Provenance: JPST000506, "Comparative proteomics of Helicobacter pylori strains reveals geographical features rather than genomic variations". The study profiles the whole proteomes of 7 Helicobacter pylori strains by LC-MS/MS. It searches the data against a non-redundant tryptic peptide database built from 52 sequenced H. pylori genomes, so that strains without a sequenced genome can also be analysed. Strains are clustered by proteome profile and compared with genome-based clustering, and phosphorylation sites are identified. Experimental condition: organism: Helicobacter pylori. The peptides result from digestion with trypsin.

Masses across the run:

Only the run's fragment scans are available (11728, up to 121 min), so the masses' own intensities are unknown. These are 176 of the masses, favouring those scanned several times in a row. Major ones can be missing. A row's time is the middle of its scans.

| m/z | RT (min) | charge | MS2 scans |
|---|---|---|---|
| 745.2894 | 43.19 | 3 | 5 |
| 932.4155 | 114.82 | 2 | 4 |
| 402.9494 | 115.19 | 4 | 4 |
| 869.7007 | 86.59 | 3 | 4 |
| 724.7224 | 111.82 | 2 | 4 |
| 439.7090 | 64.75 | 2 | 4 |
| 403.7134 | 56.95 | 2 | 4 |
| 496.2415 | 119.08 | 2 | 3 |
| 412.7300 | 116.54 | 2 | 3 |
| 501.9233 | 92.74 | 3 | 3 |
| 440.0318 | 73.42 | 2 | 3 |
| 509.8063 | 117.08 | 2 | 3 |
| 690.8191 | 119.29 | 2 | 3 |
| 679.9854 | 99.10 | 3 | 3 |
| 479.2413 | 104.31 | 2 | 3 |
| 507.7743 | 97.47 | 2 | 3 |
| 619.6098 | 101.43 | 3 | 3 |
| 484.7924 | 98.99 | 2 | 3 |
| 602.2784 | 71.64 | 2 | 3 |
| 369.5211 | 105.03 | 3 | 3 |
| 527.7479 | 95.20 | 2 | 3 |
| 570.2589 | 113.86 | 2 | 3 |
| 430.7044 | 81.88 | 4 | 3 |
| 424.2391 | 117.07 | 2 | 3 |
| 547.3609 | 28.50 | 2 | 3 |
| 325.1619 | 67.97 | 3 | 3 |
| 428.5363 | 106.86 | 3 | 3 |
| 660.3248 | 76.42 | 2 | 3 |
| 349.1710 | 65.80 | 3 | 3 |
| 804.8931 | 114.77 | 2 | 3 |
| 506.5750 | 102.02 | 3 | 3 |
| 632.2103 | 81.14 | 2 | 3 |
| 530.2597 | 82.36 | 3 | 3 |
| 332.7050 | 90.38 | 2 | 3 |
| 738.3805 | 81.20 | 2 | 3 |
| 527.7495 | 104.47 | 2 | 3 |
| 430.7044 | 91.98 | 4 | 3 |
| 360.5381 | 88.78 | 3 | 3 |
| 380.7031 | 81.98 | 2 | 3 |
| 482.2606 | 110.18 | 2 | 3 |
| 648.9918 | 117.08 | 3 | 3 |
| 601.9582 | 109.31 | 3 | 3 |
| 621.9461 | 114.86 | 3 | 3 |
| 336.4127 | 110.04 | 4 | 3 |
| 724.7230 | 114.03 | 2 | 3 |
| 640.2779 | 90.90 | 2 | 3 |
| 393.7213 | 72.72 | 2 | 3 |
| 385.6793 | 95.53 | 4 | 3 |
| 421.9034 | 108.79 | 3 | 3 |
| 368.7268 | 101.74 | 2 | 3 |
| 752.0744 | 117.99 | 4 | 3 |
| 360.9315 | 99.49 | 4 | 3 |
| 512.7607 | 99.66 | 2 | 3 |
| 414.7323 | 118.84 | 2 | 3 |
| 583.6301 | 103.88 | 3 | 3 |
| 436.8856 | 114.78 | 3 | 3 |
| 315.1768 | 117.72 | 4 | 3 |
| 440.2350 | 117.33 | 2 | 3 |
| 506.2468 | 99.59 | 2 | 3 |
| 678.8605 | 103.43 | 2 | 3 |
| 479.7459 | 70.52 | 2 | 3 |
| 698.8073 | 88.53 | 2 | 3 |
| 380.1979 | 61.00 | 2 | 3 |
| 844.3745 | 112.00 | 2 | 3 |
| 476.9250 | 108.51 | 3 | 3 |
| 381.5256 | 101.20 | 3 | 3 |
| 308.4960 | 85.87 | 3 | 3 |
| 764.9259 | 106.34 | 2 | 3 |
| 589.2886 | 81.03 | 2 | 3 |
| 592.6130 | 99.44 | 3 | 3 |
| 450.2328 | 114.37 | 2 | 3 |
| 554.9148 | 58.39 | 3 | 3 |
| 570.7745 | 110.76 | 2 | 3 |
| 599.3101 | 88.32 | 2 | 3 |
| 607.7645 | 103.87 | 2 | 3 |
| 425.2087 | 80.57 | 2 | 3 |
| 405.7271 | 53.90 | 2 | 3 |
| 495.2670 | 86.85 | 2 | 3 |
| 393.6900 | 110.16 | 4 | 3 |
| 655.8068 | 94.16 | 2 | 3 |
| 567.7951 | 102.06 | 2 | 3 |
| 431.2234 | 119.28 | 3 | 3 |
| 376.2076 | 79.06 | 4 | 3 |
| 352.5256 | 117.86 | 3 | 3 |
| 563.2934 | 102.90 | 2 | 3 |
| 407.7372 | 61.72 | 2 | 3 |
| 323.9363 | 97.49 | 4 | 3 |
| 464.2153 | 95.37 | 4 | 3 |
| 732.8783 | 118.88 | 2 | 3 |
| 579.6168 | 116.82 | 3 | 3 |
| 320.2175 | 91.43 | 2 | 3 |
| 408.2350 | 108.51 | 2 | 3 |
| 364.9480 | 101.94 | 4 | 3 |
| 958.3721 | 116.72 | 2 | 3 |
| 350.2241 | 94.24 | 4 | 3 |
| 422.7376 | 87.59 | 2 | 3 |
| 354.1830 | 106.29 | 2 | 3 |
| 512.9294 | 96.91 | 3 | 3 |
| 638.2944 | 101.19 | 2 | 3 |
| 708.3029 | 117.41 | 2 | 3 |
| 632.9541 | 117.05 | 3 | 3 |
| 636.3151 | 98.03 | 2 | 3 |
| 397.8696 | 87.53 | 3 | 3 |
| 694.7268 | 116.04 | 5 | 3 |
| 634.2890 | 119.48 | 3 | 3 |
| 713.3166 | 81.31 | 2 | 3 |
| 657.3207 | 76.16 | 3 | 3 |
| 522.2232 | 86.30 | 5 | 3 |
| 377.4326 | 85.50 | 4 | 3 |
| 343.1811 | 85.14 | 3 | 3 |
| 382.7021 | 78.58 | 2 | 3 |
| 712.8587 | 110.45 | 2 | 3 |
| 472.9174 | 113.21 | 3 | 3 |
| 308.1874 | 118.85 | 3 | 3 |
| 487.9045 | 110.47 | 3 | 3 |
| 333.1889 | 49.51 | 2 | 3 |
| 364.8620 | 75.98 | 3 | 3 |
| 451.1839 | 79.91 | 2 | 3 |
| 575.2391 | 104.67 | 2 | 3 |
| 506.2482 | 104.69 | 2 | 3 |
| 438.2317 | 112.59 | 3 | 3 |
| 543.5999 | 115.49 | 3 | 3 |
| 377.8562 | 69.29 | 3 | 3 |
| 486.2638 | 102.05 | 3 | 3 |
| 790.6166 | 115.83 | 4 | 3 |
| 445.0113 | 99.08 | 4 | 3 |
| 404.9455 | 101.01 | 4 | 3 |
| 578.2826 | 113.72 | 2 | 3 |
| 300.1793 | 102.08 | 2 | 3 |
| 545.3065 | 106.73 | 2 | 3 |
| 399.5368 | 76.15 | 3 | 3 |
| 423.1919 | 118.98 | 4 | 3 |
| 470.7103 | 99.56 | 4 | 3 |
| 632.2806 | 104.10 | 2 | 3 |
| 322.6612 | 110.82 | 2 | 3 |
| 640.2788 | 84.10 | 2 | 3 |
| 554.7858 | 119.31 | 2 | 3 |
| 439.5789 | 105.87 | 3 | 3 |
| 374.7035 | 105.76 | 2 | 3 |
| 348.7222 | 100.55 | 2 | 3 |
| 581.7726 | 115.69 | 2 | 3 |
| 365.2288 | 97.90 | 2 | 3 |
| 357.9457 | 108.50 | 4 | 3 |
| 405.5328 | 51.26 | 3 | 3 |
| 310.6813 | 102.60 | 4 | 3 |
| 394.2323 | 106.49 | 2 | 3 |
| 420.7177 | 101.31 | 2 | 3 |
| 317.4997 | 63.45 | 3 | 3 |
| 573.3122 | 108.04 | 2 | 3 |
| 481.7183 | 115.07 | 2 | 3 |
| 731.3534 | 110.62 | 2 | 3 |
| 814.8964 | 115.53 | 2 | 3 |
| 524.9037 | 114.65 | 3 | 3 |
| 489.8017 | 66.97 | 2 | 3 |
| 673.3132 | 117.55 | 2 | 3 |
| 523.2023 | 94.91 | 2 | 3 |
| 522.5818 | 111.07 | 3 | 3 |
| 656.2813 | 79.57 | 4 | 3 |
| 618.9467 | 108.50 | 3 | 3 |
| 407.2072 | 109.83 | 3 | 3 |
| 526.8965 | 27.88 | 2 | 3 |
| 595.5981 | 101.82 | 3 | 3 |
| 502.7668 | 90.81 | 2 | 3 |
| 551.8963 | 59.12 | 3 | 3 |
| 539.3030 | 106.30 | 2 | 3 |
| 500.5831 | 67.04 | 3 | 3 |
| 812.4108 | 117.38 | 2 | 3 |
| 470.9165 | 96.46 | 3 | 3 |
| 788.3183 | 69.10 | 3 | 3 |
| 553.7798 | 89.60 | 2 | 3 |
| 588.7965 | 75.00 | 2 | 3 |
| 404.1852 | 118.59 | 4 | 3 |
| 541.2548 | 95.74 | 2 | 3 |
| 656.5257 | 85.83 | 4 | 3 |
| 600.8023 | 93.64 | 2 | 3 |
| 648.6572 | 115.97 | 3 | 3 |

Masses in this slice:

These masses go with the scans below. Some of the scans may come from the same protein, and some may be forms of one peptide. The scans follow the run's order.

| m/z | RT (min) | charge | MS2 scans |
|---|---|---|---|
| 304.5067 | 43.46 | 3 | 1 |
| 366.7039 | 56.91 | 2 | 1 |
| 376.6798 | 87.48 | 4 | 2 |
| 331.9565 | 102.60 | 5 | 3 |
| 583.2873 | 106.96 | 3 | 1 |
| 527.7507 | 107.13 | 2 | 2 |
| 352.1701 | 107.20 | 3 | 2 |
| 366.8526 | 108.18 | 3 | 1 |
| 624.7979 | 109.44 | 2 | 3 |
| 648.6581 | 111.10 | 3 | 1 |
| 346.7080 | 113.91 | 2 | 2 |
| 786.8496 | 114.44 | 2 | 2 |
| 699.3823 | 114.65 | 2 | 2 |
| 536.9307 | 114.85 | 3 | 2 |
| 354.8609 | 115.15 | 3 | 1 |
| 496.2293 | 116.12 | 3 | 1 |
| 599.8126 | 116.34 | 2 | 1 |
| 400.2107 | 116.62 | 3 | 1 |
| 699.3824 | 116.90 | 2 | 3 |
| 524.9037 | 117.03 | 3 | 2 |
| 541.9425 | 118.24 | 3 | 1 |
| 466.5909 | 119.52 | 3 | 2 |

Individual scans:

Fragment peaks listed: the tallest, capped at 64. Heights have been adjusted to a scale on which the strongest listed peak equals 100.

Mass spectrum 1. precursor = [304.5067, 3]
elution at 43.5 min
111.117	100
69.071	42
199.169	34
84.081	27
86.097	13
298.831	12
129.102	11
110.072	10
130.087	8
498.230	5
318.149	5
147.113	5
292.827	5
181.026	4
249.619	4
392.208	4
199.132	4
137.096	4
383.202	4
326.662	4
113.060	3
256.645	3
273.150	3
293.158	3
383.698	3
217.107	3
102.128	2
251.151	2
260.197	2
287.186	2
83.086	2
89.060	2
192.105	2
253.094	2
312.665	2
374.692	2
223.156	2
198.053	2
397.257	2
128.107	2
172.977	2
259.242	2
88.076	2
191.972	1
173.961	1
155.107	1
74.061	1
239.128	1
Fragment ions:
m/z 147.113: y1+ +K
m/z 74.061: y1++
m/z 260.197: y2+ +L
m/z 397.257: y3+ +H
m/z 199.132: y3++
m/z 256.645: y4++ +D
m/z 392.208: y6++ +RD
m/z 326.662: b5++
m/z 383.202: b6++ +L
m/z 129.102: y1-H2O+
m/z 130.087: y1-NH3+
m/z 383.698: y6-NH3++
m/z 192.105: b3-NH3++
m/z 498.230: b4-NH3+
m/z 249.619: b4-NH3++
m/z 318.149: b5-NH3++
m/z 374.692: b6-NH3++
m/z 298.831: p-NH3+++
m/z 84.081: immonium K-NH3
m/z 86.097: immonium L/I
m/z 110.072: immonium H
Putative peptide: KRDDHLK
Assignment confidence: 98%

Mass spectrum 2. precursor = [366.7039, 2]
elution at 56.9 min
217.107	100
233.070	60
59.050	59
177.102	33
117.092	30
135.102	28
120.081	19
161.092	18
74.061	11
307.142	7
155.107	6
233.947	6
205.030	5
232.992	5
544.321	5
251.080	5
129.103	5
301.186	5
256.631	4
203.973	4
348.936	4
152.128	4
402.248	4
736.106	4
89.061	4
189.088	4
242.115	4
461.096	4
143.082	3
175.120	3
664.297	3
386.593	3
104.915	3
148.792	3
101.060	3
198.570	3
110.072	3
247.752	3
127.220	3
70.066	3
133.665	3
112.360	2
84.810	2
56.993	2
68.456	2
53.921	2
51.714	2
Fragment ions:
m/z 175.120: y1+ +R
m/z 402.248: y3+ +LN
m/z 544.321: y5+ +AA
m/z 189.088: b2+ +TS
m/z 242.115: b3-H2O+
m/z 74.061: a1+
m/z 161.092: a2+
Putative peptide: TSAALNR
Assignment confidence: 65%

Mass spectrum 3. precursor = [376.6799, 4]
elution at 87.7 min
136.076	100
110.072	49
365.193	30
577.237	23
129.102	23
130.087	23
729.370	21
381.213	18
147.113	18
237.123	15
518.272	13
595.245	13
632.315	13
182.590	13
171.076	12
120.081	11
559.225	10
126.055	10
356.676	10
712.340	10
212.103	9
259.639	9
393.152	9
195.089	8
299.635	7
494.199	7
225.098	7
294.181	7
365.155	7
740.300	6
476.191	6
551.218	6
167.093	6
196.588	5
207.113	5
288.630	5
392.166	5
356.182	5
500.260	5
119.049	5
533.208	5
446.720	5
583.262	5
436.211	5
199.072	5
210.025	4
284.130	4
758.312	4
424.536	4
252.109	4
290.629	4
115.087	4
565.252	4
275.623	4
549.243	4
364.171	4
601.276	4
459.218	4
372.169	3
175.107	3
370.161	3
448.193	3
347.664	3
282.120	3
Fragment ions:
m/z 147.113: y1+ +K
m/z 294.181: y2+ +F
m/z 381.213: y3+ +S
m/z 518.272: y4+ +H
m/z 259.639: y4++
m/z 632.315: y5+ +N
m/z 729.370: y6+ +P
m/z 446.720: y7++ +Y
m/z 459.218: y12+++
m/z 129.102: y1-H2O+
m/z 130.087: y1-NH3+
m/z 500.260: y4-H2O+
m/z 712.340: y6-NH3+
m/z 356.182: y6-H2O++
m/z 356.676: y6-NH3++
m/z 199.072: b2-NH3+
m/z 392.166: b4-H2O+
m/z 393.152: b4-NH3+
m/z 196.588: b4-H2O++
m/z 494.199: b5-NH3+
m/z 595.245: b6-NH3+
m/z 758.312: b7-NH3+
m/z 167.093: int(GH-CO)
m/z 195.089: int(GH)
m/z 212.103: int(PN)
m/z 225.098: int(HS)
m/z 252.109: int(NH)
m/z 282.120: int(SGH)
m/z 372.169: int(HSF)
m/z 583.262: int(PNHSF)
m/z 110.072: immonium H
m/z 120.081: immonium F
m/z 136.076: immonium Y
Putative peptide: QSGHTTYPNHSFK
Assignment confidence: 99%

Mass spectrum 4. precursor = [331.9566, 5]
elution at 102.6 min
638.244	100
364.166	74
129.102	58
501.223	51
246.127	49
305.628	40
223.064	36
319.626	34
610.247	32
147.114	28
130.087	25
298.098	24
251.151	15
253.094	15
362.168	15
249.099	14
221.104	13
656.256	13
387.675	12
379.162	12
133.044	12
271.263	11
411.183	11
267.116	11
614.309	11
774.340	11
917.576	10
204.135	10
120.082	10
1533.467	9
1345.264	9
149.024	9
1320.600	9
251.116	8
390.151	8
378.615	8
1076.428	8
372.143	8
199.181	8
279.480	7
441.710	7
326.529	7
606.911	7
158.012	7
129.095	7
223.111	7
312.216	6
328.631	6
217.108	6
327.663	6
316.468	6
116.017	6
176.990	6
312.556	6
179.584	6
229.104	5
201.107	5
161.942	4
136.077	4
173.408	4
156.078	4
Fragment ions:
m/z 147.114: y1+ +K
m/z 204.135: y2+ +G
m/z 364.166: y3+ +C[+57.0215]
m/z 501.223: y4+ +H
m/z 251.116: y4++
m/z 614.309: y5+ +L
m/z 774.340: y6+ +C[+57.0215]
m/z 387.675: y6++
m/z 656.256: b5+
m/z 328.631: b5++
m/z 129.102: y1-H2O+
m/z 130.087: y1-NH3+
m/z 379.162: y6-NH3++
m/z 249.099: b2-H2O+
m/z 638.244: b5-H2O+
m/z 319.626: b5-H2O++
m/z 251.151: int(HI)
m/z 253.094: int(HD)
m/z 298.098: int(HC[+57.0215])
m/z 390.151: int(HHD)
m/z 411.183: int(C[+57.0215]LH)
m/z 133.044: immonium C(cam)
Putative peptide: EHHDHIIC[+57.0215]LHC[+57.0215]GK
Assignment confidence: 99%

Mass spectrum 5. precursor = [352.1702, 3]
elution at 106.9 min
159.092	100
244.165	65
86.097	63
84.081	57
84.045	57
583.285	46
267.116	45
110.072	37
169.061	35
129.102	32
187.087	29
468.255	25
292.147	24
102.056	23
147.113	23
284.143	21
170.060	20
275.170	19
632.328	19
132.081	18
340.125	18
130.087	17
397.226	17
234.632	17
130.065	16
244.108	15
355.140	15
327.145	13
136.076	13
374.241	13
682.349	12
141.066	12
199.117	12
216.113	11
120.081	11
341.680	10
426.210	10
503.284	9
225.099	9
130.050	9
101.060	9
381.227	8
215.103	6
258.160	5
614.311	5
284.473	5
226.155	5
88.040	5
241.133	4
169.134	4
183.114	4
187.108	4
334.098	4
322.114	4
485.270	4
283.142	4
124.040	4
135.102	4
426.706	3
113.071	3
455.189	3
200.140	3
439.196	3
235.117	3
Fragment ions:
m/z 147.113: y1+ +K
m/z 244.165: y2+ +P
m/z 381.227: y3+ +H
m/z 468.255: y4+ +S
m/z 234.632: y4++
m/z 583.285: y5+ +D
m/z 292.147: y5++
m/z 682.349: y6+ +V
m/z 341.680: y6++
m/z 129.102: y1-H2O+
m/z 130.087: y1-NH3+
m/z 226.155: y2-H2O+
m/z 283.142: y5-H2O++
m/z 426.210: y7-NH3++
m/z 169.061: b2-H2O+
m/z 355.140: b3-H2O+
m/z 102.056: a1+
m/z 187.108: int(VD-CO)
m/z 215.103: int(VD)
m/z 216.113: int(GW-CO)
m/z 225.099: int(SH)
m/z 235.117: int(HP)
m/z 244.108: int(GW)
m/z 322.114: int(DSH-H2O)
m/z 340.125: int(DSH)
m/z 439.196: int(VDSH)
m/z 84.045: immonium E-H2O
m/z 84.081: immonium K-NH3
m/z 88.040: immonium D
m/z 110.072: immonium H
m/z 159.092: immonium W
Putative peptide: EGWVDSHPK
Assignment confidence: 99%

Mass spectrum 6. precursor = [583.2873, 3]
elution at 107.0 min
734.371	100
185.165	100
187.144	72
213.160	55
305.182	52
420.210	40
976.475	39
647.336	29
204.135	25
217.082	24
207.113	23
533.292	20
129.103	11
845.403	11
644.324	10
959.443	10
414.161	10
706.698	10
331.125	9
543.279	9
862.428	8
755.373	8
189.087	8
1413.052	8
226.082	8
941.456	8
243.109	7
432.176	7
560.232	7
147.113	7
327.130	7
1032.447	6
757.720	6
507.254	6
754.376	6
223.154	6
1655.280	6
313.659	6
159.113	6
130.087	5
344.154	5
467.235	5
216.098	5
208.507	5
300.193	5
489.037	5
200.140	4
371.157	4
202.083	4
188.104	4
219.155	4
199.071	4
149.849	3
Fragment ions:
m/z 147.113: y1+ +K
m/z 204.135: y2+ +G
m/z 305.182: y3+ +T
m/z 420.210: y4+ +D
m/z 533.292: y5+ +L
m/z 647.336: y6+ +N
m/z 734.371: y7+ +S
m/z 862.428: y8+ +Q
m/z 976.475: y9+ +N
m/z 213.160: b2+ +IV
m/z 300.193: b3+ +S
m/z 543.279: b5+ +EN
m/z 644.324: b6+ +T
m/z 129.103: y1-H2O+
m/z 130.087: y1-NH3+
m/z 845.403: y8-NH3+
m/z 959.443: y9-NH3+
m/z 754.376: b7-H2O+
m/z 185.165: a2+
m/z 188.104: int(NT-CO)
m/z 189.087: int(SE-CO)
m/z 199.071: int(SE-H2O)
m/z 202.083: int(SN)
m/z 216.098: int(NT)
m/z 217.082: int(SE)
m/z 243.109: int(QN)
m/z 331.125: int(SEN)
m/z 344.154: int(NTQ)
m/z 432.176: int(SENT)
Putative peptide: IVSENTQNQSNLDTGK
Assignment confidence: 90%

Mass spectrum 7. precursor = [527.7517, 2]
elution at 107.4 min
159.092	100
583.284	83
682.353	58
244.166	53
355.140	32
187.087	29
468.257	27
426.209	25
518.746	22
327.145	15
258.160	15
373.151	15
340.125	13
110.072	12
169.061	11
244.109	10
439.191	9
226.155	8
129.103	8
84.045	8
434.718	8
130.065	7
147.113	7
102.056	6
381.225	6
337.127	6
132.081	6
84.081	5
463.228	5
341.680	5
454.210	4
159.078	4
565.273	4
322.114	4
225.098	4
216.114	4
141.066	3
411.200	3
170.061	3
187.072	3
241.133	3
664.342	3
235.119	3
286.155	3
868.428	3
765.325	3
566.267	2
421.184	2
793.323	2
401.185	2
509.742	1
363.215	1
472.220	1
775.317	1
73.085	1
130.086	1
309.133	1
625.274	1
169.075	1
The same neutral mass as scan 5, in a different charge state and at about the same time. Recurring here: scan 5's y1+, y2+, y3+, y4+, y5+, y6+ and y6++.
Fragment ions:
m/z 147.113: y1+ +K
m/z 244.166: y2+ +P
m/z 381.225: y3+ +H
m/z 468.257: y4+ +S
m/z 583.284: y5+ +D
m/z 682.353: y6+ +V
m/z 341.680: y6++
m/z 868.428: y7+ +W
m/z 434.718: y7++
m/z 463.228: y8++ +G
m/z 187.072: b2+ +EG
m/z 373.151: b3+ +W
m/z 472.220: b4+ +V
m/z 129.103: y1-H2O+
m/z 130.086: y1-NH3+
m/z 226.155: y2-H2O+
m/z 363.215: y3-H2O+
m/z 565.273: y5-H2O+
m/z 664.342: y6-H2O+
m/z 426.209: y7-NH3++
m/z 169.061: b2-H2O+
m/z 355.140: b3-H2O+
m/z 454.210: b4-H2O+
m/z 793.323: b7-H2O+
m/z 102.056: a1+
m/z 159.078: a2+
m/z 518.746: p-H2O++
m/z 216.114: int(GW-CO)
m/z 225.098: int(SH)
m/z 235.119: int(HP)
m/z 244.109: int(GW)
m/z 258.160: int(WV-CO)
m/z 286.155: int(WV)
m/z 322.114: int(DSH-H2O)
m/z 340.125: int(DSH)
m/z 401.185: int(WVD)
m/z 439.191: int(VDSH)
m/z 84.045: immonium E-H2O
m/z 84.081: immonium K-NH3
m/z 110.072: immonium H
m/z 159.092: immonium W
Putative peptide: EGWVDSHPK
Assignment confidence: 99%

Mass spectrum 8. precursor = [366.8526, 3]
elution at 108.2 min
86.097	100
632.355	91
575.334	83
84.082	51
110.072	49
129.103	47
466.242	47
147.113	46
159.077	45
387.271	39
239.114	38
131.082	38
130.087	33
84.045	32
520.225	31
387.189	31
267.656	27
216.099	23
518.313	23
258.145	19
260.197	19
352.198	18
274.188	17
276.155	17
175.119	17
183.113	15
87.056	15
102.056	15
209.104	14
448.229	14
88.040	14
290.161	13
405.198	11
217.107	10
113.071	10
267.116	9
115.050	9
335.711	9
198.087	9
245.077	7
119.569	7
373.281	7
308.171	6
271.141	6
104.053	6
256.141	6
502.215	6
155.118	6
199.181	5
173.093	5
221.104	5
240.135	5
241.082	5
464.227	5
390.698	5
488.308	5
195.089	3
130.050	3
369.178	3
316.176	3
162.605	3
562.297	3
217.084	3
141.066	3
Fragment ions:
m/z 147.113: y1+ +K
m/z 276.155: y2+ +E
m/z 405.198: y3+ +E
m/z 520.225: y4+ +D
m/z 239.114: b2+ +HT
m/z 352.198: b3+ +L
m/z 466.242: b4+ +N
m/z 129.103: y1-H2O+
m/z 130.087: y1-NH3+
m/z 258.145: y2-H2O+
m/z 387.189: y3-H2O+
m/z 502.215: y4-H2O+
m/z 221.104: b2-H2O+
m/z 448.229: b4-H2O+
m/z 562.297: b5-NH3+
m/z 84.045: immonium E-H2O
m/z 84.082: immonium K-NH3
m/z 86.097: immonium L/I
m/z 87.056: immonium N
m/z 88.040: immonium D
m/z 102.056: immonium E
m/z 110.072: immonium H
Putative peptide: HTLNLDEEK
Assignment confidence: 99%

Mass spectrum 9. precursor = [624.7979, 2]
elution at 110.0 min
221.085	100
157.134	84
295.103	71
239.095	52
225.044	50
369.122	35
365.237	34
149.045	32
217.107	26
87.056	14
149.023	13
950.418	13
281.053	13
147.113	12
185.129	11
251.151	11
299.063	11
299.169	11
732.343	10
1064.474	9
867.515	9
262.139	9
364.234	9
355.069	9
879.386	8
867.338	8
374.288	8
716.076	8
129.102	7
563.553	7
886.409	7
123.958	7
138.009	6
Fragment ions:
m/z 147.113: y1+ +K
m/z 262.139: y2+ +D
m/z 732.343: y6+
m/z 879.386: y7+ +M[+15.9949]
m/z 950.418: y8+ +A
m/z 1064.474: y9+ +N
m/z 185.129: b2+ +AL
m/z 299.169: b3+ +N
m/z 129.102: y1-H2O+
m/z 157.134: a2+
m/z 87.056: immonium N
Putative peptide: ALNAM[+15.9949]QDNLDK
Assignment confidence: 95%

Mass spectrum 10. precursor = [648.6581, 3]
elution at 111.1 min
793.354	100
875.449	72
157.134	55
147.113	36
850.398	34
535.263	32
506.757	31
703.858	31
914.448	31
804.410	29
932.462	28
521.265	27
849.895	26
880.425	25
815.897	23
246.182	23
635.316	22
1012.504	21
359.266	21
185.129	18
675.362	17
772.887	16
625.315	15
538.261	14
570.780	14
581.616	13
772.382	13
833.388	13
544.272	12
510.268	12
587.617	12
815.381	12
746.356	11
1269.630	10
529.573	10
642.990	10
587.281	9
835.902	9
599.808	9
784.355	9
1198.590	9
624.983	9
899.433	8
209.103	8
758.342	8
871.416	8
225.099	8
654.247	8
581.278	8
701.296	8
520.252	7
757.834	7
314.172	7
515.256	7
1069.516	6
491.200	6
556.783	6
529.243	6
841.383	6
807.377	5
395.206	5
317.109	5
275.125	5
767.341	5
Fragment ions: no assignments
Putative peptide: no confident match

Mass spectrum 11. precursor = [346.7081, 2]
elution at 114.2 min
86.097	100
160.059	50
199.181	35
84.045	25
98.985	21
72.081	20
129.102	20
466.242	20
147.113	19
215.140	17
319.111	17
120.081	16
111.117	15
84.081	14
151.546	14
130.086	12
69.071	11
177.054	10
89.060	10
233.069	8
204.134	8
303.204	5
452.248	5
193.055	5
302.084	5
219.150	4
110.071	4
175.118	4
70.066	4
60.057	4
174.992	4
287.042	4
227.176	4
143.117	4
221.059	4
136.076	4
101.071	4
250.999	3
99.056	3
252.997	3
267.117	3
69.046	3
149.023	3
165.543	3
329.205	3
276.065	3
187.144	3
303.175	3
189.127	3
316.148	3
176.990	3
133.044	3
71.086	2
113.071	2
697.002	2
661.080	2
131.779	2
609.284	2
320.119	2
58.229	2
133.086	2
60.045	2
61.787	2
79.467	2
Fragment ions: no assignments
Putative peptide: unknown

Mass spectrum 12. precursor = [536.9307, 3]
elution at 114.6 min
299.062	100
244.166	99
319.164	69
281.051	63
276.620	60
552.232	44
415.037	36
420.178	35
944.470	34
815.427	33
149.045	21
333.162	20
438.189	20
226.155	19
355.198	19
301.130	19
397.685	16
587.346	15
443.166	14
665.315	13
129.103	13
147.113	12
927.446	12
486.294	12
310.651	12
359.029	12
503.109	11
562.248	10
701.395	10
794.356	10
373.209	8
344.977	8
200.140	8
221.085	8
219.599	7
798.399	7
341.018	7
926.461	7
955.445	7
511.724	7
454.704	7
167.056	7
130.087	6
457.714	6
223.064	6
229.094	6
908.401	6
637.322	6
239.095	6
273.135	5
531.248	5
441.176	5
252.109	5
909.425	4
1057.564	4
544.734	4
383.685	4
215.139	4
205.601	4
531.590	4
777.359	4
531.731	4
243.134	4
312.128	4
Fragment ions:
m/z 147.113: y1+ +K
m/z 244.166: y2+ +P
m/z 373.209: y3+ +E
m/z 486.294: y4+ +L
m/z 587.346: y5+ +T
m/z 815.427: y7+ +NN
m/z 944.470: y8+ +E
m/z 301.130: b2+ +HY
m/z 438.189: b3+ +H
m/z 219.599: b3++
m/z 552.232: b4+ +N
m/z 276.620: b4++
m/z 665.315: b5+ +I
m/z 333.162: b5++
m/z 794.356: b6+ +E
m/z 397.685: b6++
m/z 908.401: b7+ +N
m/z 454.704: b7++
m/z 511.724: b8++ +N
m/z 562.248: b9++ +T
m/z 129.103: y1-H2O+
m/z 130.087: y1-NH3+
m/z 226.155: y2-H2O+
m/z 355.198: y3-H2O+
m/z 798.399: y7-NH3+
m/z 926.461: y8-H2O+
m/z 927.446: y8-NH3+
m/z 420.178: b3-H2O+
m/z 273.135: a2+
m/z 637.322: a5+
m/z 215.139: int(TL)
m/z 229.094: int(NN)
m/z 243.134: int(IE)
m/z 252.109: int(HN)
Putative peptide: HYHNIENNTLEPK
Assignment confidence: 99%

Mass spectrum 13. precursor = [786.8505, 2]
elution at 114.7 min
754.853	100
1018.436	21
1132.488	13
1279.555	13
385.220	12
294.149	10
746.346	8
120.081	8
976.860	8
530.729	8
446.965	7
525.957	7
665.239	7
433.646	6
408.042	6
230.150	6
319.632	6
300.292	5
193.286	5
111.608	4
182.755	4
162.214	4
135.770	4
Fragment ions:
m/z 294.149: y2+ +M[+15.9949]K
m/z 385.220: b3+ +RLD
m/z 1018.436: b9+
m/z 1132.488: b10+ +N
m/z 1279.555: b11+ +F
m/z 230.150: y2-CH4SO+
m/z 754.853: p-CH4SO++
m/z 120.081: immonium F
Putative peptide: RLDENTSSDNFM[+15.9949]K
Assignment confidence: 90%

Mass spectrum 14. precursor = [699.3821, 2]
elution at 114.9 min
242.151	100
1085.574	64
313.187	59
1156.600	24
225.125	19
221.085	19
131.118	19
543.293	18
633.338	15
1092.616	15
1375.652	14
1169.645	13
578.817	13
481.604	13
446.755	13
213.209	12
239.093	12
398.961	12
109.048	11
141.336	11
Fragment ions:
m/z 633.338: y5+
m/z 1085.574: y9+
m/z 543.293: y9++
m/z 1156.600: y10+ +A
m/z 578.817: y10++
m/z 242.151: b2+ +IQ
m/z 313.187: b3+ +A
m/z 1092.616: y10-CH4SO+
m/z 225.125: b2-NH3+
Putative peptide: IQAPLQNPM[+15.9949]NKK
Assignment confidence: 90%

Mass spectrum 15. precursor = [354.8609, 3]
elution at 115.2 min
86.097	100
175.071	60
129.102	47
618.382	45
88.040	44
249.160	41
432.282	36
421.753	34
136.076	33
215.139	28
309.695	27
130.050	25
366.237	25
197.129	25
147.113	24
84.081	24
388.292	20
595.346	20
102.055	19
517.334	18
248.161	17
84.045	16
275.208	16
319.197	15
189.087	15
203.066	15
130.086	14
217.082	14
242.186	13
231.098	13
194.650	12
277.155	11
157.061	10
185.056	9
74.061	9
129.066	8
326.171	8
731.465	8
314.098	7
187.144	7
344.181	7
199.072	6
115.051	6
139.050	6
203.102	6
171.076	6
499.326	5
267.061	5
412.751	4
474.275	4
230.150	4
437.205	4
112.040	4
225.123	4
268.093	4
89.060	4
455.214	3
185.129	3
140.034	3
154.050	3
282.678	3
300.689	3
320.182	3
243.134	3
Fragment ions:
m/z 147.113: y1+ +K
m/z 74.061: y1++
m/z 275.208: y2+ +K
m/z 388.292: y3+ +L
m/z 194.650: y3++
m/z 517.334: y4+ +E
m/z 618.382: y5+ +T
m/z 309.695: y5++
m/z 731.465: y6+ +I
m/z 366.237: y6++
m/z 474.275: y8++ +SE
m/z 203.066: b2+ +DS
m/z 129.102: y1-H2O+
m/z 130.086: y1-NH3+
m/z 499.326: y4-H2O+
m/z 300.689: y5-H2O++
m/z 421.753: y7-H2O++
m/z 185.056: b2-H2O+
m/z 314.098: b3-H2O+
m/z 88.040: a1+
m/z 175.071: a2+
m/z 187.144: int(IT-CO)
m/z 189.087: int(SE-CO)
m/z 197.129: int(IT-H2O)
m/z 199.072: int(SE-H2O)
m/z 203.102: int(TE-CO)
m/z 215.139: int(IT)
m/z 217.082: int(SE)
m/z 225.123: int(EI-H2O)
m/z 231.098: int(TE)
m/z 242.186: int(LK)
m/z 243.134: int(EI)
m/z 326.171: int(EIT-H2O)
m/z 344.181: int(EIT)
m/z 84.045: immonium E-H2O
m/z 84.081: immonium K-NH3
m/z 86.097: immonium L/I
m/z 102.055: immonium E
Putative peptide: DSEITELKK
Assignment confidence: 99%

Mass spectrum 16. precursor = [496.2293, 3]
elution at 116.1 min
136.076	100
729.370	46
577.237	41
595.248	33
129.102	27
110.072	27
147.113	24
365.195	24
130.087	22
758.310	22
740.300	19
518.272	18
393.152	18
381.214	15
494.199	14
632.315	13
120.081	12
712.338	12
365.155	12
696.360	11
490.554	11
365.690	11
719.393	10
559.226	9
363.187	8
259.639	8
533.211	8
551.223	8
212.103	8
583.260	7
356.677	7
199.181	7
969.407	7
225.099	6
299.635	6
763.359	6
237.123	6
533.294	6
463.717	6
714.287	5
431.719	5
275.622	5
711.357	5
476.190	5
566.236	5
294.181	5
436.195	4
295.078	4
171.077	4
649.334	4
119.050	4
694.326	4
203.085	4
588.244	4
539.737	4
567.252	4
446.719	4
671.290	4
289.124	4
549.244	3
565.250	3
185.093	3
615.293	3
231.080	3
Compared with scan 3, this peptide measures about 17.02 Da lighter. The peaks in common include that scan's y1+, y2+, y3+, y4+, y4++, y5+, y6+ and y7++.
Fragment ions:
m/z 147.113: y1+ +K
m/z 294.181: y2+ +F
m/z 381.214: y3+ +S
m/z 518.272: y4+ +H
m/z 259.639: y4++
m/z 632.315: y5+ +N
m/z 729.370: y6+ +P
m/z 446.719: y7++ +Y
m/z 393.152: b4+
m/z 494.199: b5+ +T
m/z 595.248: b6+ +T
m/z 758.310: b7+ +Y
m/z 969.407: b9+ +PN
m/z 129.102: y1-H2O+
m/z 130.087: y1-NH3+
m/z 615.293: y5-NH3+
m/z 711.357: y6-H2O+
m/z 712.338: y6-NH3+
m/z 356.677: y6-NH3++
m/z 476.190: b5-H2O+
m/z 577.237: b6-H2O+
m/z 289.124: b6-H2O++
m/z 740.300: b7-H2O+
m/z 588.244: b11-H2O++
m/z 171.077: a2+
m/z 365.155: a4+
m/z 567.252: a6+
m/z 490.554: p-NH3+++
m/z 212.103: int(PN)
m/z 225.099: int(HS)
m/z 436.195: int(PNHS)
m/z 583.260: int(PNHSF)
m/z 110.072: immonium H
m/z 120.081: immonium F
m/z 136.076: immonium Y
Putative peptide: [-17.0265]-QSGHTTYPNHSFK
Assignment confidence: 99%

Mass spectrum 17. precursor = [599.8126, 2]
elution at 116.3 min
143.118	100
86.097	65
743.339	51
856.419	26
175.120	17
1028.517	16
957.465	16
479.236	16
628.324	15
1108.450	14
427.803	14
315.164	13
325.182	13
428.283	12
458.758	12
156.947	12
Fragment ions:
m/z 175.120: y1+ +R
m/z 628.324: y5+
m/z 743.339: y6+ +D
m/z 856.419: y7+ +L
m/z 957.465: y8+ +T
m/z 479.236: y8++
m/z 1028.517: y9+ +A
m/z 325.182: b4-H2O+
m/z 143.118: a2+
m/z 86.097: immonium L/I
Putative peptide: GIATLDNTTHR
Assignment confidence: 99%

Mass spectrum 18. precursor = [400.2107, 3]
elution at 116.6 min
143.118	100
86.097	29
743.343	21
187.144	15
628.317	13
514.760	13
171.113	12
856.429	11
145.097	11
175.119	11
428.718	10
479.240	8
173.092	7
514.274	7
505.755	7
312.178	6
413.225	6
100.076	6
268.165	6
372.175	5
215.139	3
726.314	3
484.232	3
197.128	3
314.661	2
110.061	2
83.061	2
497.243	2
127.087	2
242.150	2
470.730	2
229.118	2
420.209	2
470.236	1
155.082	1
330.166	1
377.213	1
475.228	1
Same neutral mass as scan 17, at another charge and at about the same time. Shared peaks include that scan's y1+, y5+, y6+, y7+ and y8++.
Fragment ions:
m/z 175.119: y1+ +R
m/z 312.178: y2+ +H
m/z 413.225: y3+ +T
m/z 514.274: y4+ +T
m/z 628.317: y5+ +N
m/z 314.661: y5++
m/z 743.343: y6+ +D
m/z 372.175: y6++
m/z 856.429: y7+ +L
m/z 428.718: y7++
m/z 479.240: y8++ +T
m/z 514.760: y9++ +A
m/z 171.113: b2+ +GI
m/z 242.150: b3+ +A
m/z 497.243: y4-NH3+
m/z 726.314: y6-NH3+
m/z 470.236: y8-H2O++
m/z 470.730: y8-NH3++
m/z 505.755: y9-H2O++
m/z 143.118: a2+
m/z 145.097: int(AT-CO)
m/z 155.082: int(AT-H2O)
m/z 173.092: int(AT)
m/z 187.144: int(TL-CO)
m/z 197.128: int(TL-H2O)
m/z 215.139: int(TL)
m/z 229.118: int(LD)
m/z 330.166: int(TLD)
m/z 86.097: immonium L/I
Putative peptide: GIATLDNTTHR
Assignment confidence: 99%

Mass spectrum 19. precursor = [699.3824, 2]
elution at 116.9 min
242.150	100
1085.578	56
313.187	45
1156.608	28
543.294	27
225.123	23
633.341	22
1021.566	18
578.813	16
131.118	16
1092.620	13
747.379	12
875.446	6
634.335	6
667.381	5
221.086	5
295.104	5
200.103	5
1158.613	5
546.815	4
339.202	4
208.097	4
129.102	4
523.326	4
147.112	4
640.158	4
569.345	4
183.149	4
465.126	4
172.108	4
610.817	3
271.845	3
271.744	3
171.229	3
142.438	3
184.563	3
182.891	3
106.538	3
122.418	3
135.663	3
Same precursor as scan 14, but 2 min later. Shared peaks include that scan's b2+, b3+, y5+, y9+, y9++, y10+ and y10++.
Fragment ions:
m/z 147.112: y1+ +K
m/z 633.341: y5+
m/z 747.379: y6+ +N
m/z 875.446: y7+ +Q
m/z 1085.578: y9+ +PL
m/z 543.294: y9++
m/z 1156.608: y10+ +A
m/z 578.813: y10++
m/z 242.150: b2+ +IQ
m/z 313.187: b3+ +A
m/z 523.326: b5+ +PL
m/z 129.102: y1-H2O+
m/z 569.345: y5-CH4SO+
m/z 1092.620: y10-CH4SO+
m/z 546.815: y10-CH4SO++
m/z 634.335: y11-NH3++
m/z 225.123: b2-NH3+
m/z 667.381: p-CH4SO++
m/z 172.108: int(QA-CO)
m/z 200.103: int(QA)
m/z 339.202: int(PLQ)
Putative peptide: IQAPLQNPM[+15.9949]NKK
Assignment confidence: 99%

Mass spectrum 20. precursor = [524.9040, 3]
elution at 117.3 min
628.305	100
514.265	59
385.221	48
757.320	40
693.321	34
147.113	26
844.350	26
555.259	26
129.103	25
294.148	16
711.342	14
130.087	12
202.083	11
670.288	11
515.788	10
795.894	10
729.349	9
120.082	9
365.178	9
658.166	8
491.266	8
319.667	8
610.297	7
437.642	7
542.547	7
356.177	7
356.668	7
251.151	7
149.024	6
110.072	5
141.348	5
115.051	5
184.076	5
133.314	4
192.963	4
Fragment ions:
m/z 147.113: y1+ +K
m/z 294.148: y2+ +M[+15.9949]
m/z 555.259: y4+ +NF
m/z 670.288: y5+ +D
m/z 757.320: y6+ +S
m/z 844.350: y7+ +S
m/z 385.221: b3+ +RLD
m/z 514.265: b4+ +E
m/z 628.305: b5+ +N
m/z 729.349: b6+ +T
m/z 365.178: b6++
m/z 129.103: y1-H2O+
m/z 130.087: y1-NH3+
m/z 693.321: y6-CH4SO+
m/z 610.297: b5-H2O+
m/z 711.342: b6-H2O+
m/z 356.177: b6-H2O++
m/z 356.668: b6-NH3++
m/z 120.082: immonium F
Putative peptide: RLDENTSSDNFM[+15.9949]K
Assignment confidence: 99%

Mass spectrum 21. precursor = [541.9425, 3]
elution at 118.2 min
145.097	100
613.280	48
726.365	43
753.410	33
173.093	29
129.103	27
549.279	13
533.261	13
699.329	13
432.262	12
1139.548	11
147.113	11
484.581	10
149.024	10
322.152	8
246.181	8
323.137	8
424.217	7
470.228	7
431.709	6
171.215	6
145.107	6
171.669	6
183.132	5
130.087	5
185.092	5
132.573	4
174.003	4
Fragment ions:
m/z 147.113: y1+ +K
m/z 246.181: y2+ +V
m/z 432.262: y3+ +W
m/z 753.410: y6+ +PSH
m/z 1139.548: y9+ +EEQ
m/z 726.365: y12++ +PSK
m/z 484.581: y12+++
m/z 173.093: b2+ +TA
m/z 129.103: y1-H2O+
m/z 130.087: y1-NH3+
m/z 145.097: a2+
m/z 185.092: int(PS)
m/z 322.152: int(PSH)
m/z 699.329: int(PSKEEQ)
Putative peptide: TAPSKEEQPSHWVK
Assignment confidence: 90%

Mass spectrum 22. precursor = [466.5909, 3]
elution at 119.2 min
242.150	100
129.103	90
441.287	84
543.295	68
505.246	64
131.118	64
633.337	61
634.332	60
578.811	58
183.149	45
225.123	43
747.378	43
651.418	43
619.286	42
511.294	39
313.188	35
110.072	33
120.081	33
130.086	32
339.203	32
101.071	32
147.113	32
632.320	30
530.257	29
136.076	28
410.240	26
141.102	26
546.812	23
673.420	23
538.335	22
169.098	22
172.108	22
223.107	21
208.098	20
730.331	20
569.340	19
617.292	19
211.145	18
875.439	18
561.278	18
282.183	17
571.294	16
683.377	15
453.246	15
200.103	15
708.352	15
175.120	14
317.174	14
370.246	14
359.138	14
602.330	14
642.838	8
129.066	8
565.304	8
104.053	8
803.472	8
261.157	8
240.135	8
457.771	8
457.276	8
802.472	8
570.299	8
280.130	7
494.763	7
The same neutral mass as scan 19, at another charge, but 2 min later. Recurring here: scan 19's b2+, b3+, y1+, y5+, y6+, y7+, y9++ and y10++.
Fragment ions:
m/z 147.113: y1+ +K
m/z 633.337: y5+
m/z 317.174: y5++
m/z 747.378: y6+ +N
m/z 875.439: y7+ +Q
m/z 494.763: y8++ +L
m/z 543.295: y9++ +P
m/z 578.811: y10++ +A
m/z 642.838: y11++ +Q
m/z 242.150: b2+ +IQ
m/z 313.188: b3+ +A
m/z 410.240: b4+ +P
m/z 129.103: y1-H2O+
m/z 130.086: y1-NH3+
m/z 569.340: y5-CH4SO+
m/z 511.294: y9-CH4SO++
m/z 546.812: y10-CH4SO++
m/z 570.299: y10-NH3++
m/z 634.332: y11-NH3++
m/z 225.123: b2-NH3+
m/z 282.183: int(APL)
m/z 339.203: int(PLQ)
m/z 359.138: int(NPM[+15.9949])
m/z 453.246: int(PLQN)
m/z 101.071: immonium Q
m/z 104.053: immonium M
Putative peptide: IQAPLQNPM[+15.9949]NKK
Assignment confidence: 99%

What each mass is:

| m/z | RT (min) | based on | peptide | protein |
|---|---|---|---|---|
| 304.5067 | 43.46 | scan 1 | KRDDHLK | Polyisoprenoid-binding protein (A0A0J8GYW4) |
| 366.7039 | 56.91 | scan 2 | TSAALNR (uncertain) | accD, if the peptide is right |
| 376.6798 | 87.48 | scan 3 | QSGHTTYPNHSFK | L-glutamate gamma-semialdehyde dehydrogenase (A0A7K1NZN3) |
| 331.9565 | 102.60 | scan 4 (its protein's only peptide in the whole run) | EHHDHIIC[+57.0215]LHC[+57.0215]GK | fur (rests on one peptide) |
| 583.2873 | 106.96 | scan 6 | IVSENTQNQSNLDTGK | - |
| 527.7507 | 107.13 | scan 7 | EGWVDSHPK | M3 family oligoendopeptidase (A0A7K1NZH6) |
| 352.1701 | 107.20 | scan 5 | EGWVDSHPK | M3 family oligoendopeptidase (A0A7K1NZH6) |
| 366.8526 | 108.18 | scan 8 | HTLNLDEEK | M3 family oligoendopeptidase (A0A7K1NZH6) |
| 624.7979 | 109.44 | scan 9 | ALNAM[+15.9949]QDNLDK | LapA family protein (A0ABD4B5L0) |
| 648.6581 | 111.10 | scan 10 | unknown | - |
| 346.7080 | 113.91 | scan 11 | unknown | - |
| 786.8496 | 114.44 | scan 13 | RLDENTSSDNFM[+15.9949]K | L-glutamate gamma-semialdehyde dehydrogenase (A0A7K1NZN3) |
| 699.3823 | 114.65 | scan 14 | IQAPLQNPM[+15.9949]NKK | Polyisoprenoid-binding protein (A0A0J8GYW4) |
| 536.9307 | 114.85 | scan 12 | HYHNIENNTLEPK | LapA family protein (A0ABD4B5L0) |
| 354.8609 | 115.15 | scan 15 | DSEITELKK | Hemolysin (A0A1Q2RUL0) |
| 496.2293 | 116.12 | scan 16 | [-17.0265]-QSGHTTYPNHSFK | L-glutamate gamma-semialdehyde dehydrogenase (A0A7K1NZN3) |
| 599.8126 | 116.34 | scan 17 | GIATLDNTTHR | a variant or close relative of L-glutamate gamma-semialdehyde dehydrogenase (A0A7K1NZN3) |
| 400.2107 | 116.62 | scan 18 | GIATLDNTTHR | a variant or close relative of L-glutamate gamma-semialdehyde dehydrogenase (A0A7K1NZN3) |
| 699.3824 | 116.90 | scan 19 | IQAPLQNPM[+15.9949]NKK | Polyisoprenoid-binding protein (A0A0J8GYW4) |
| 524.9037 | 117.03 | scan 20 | RLDENTSSDNFM[+15.9949]K | L-glutamate gamma-semialdehyde dehydrogenase (A0A7K1NZN3) |
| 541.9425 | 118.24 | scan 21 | TAPSKEEQPSHWVK | accD |
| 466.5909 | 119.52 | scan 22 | IQAPLQNPM[+15.9949]NKK | Polyisoprenoid-binding protein (A0A0J8GYW4) |

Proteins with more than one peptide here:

- Scans 1, 14, 19 and 22: 2 peptides of Polyisoprenoid-binding protein (HK440_07125, A0A0J8GYW4). These scans cover residues 79-85 and 129-140 of its 182 residues.
- Scans 3, 13, 16, 17, 18 and 20: 3 peptides of L-glutamate gamma-semialdehyde dehydrogenase (F7218_02085, A0A7K1NZN3) or of its close relatives.
- Scans 5, 7 and 8: 2 peptides of M3 family oligoendopeptidase (F7218_01730, A0A7K1NZH6). These scans cover residues 135-143 and 324-332 of its 578 residues.
- Scans 9 and 12: 2 peptides of LapA family protein (AM496_05400, A0ABD4B5L0). These scans cover residues 135-147 and 209-219 of its 337 residues.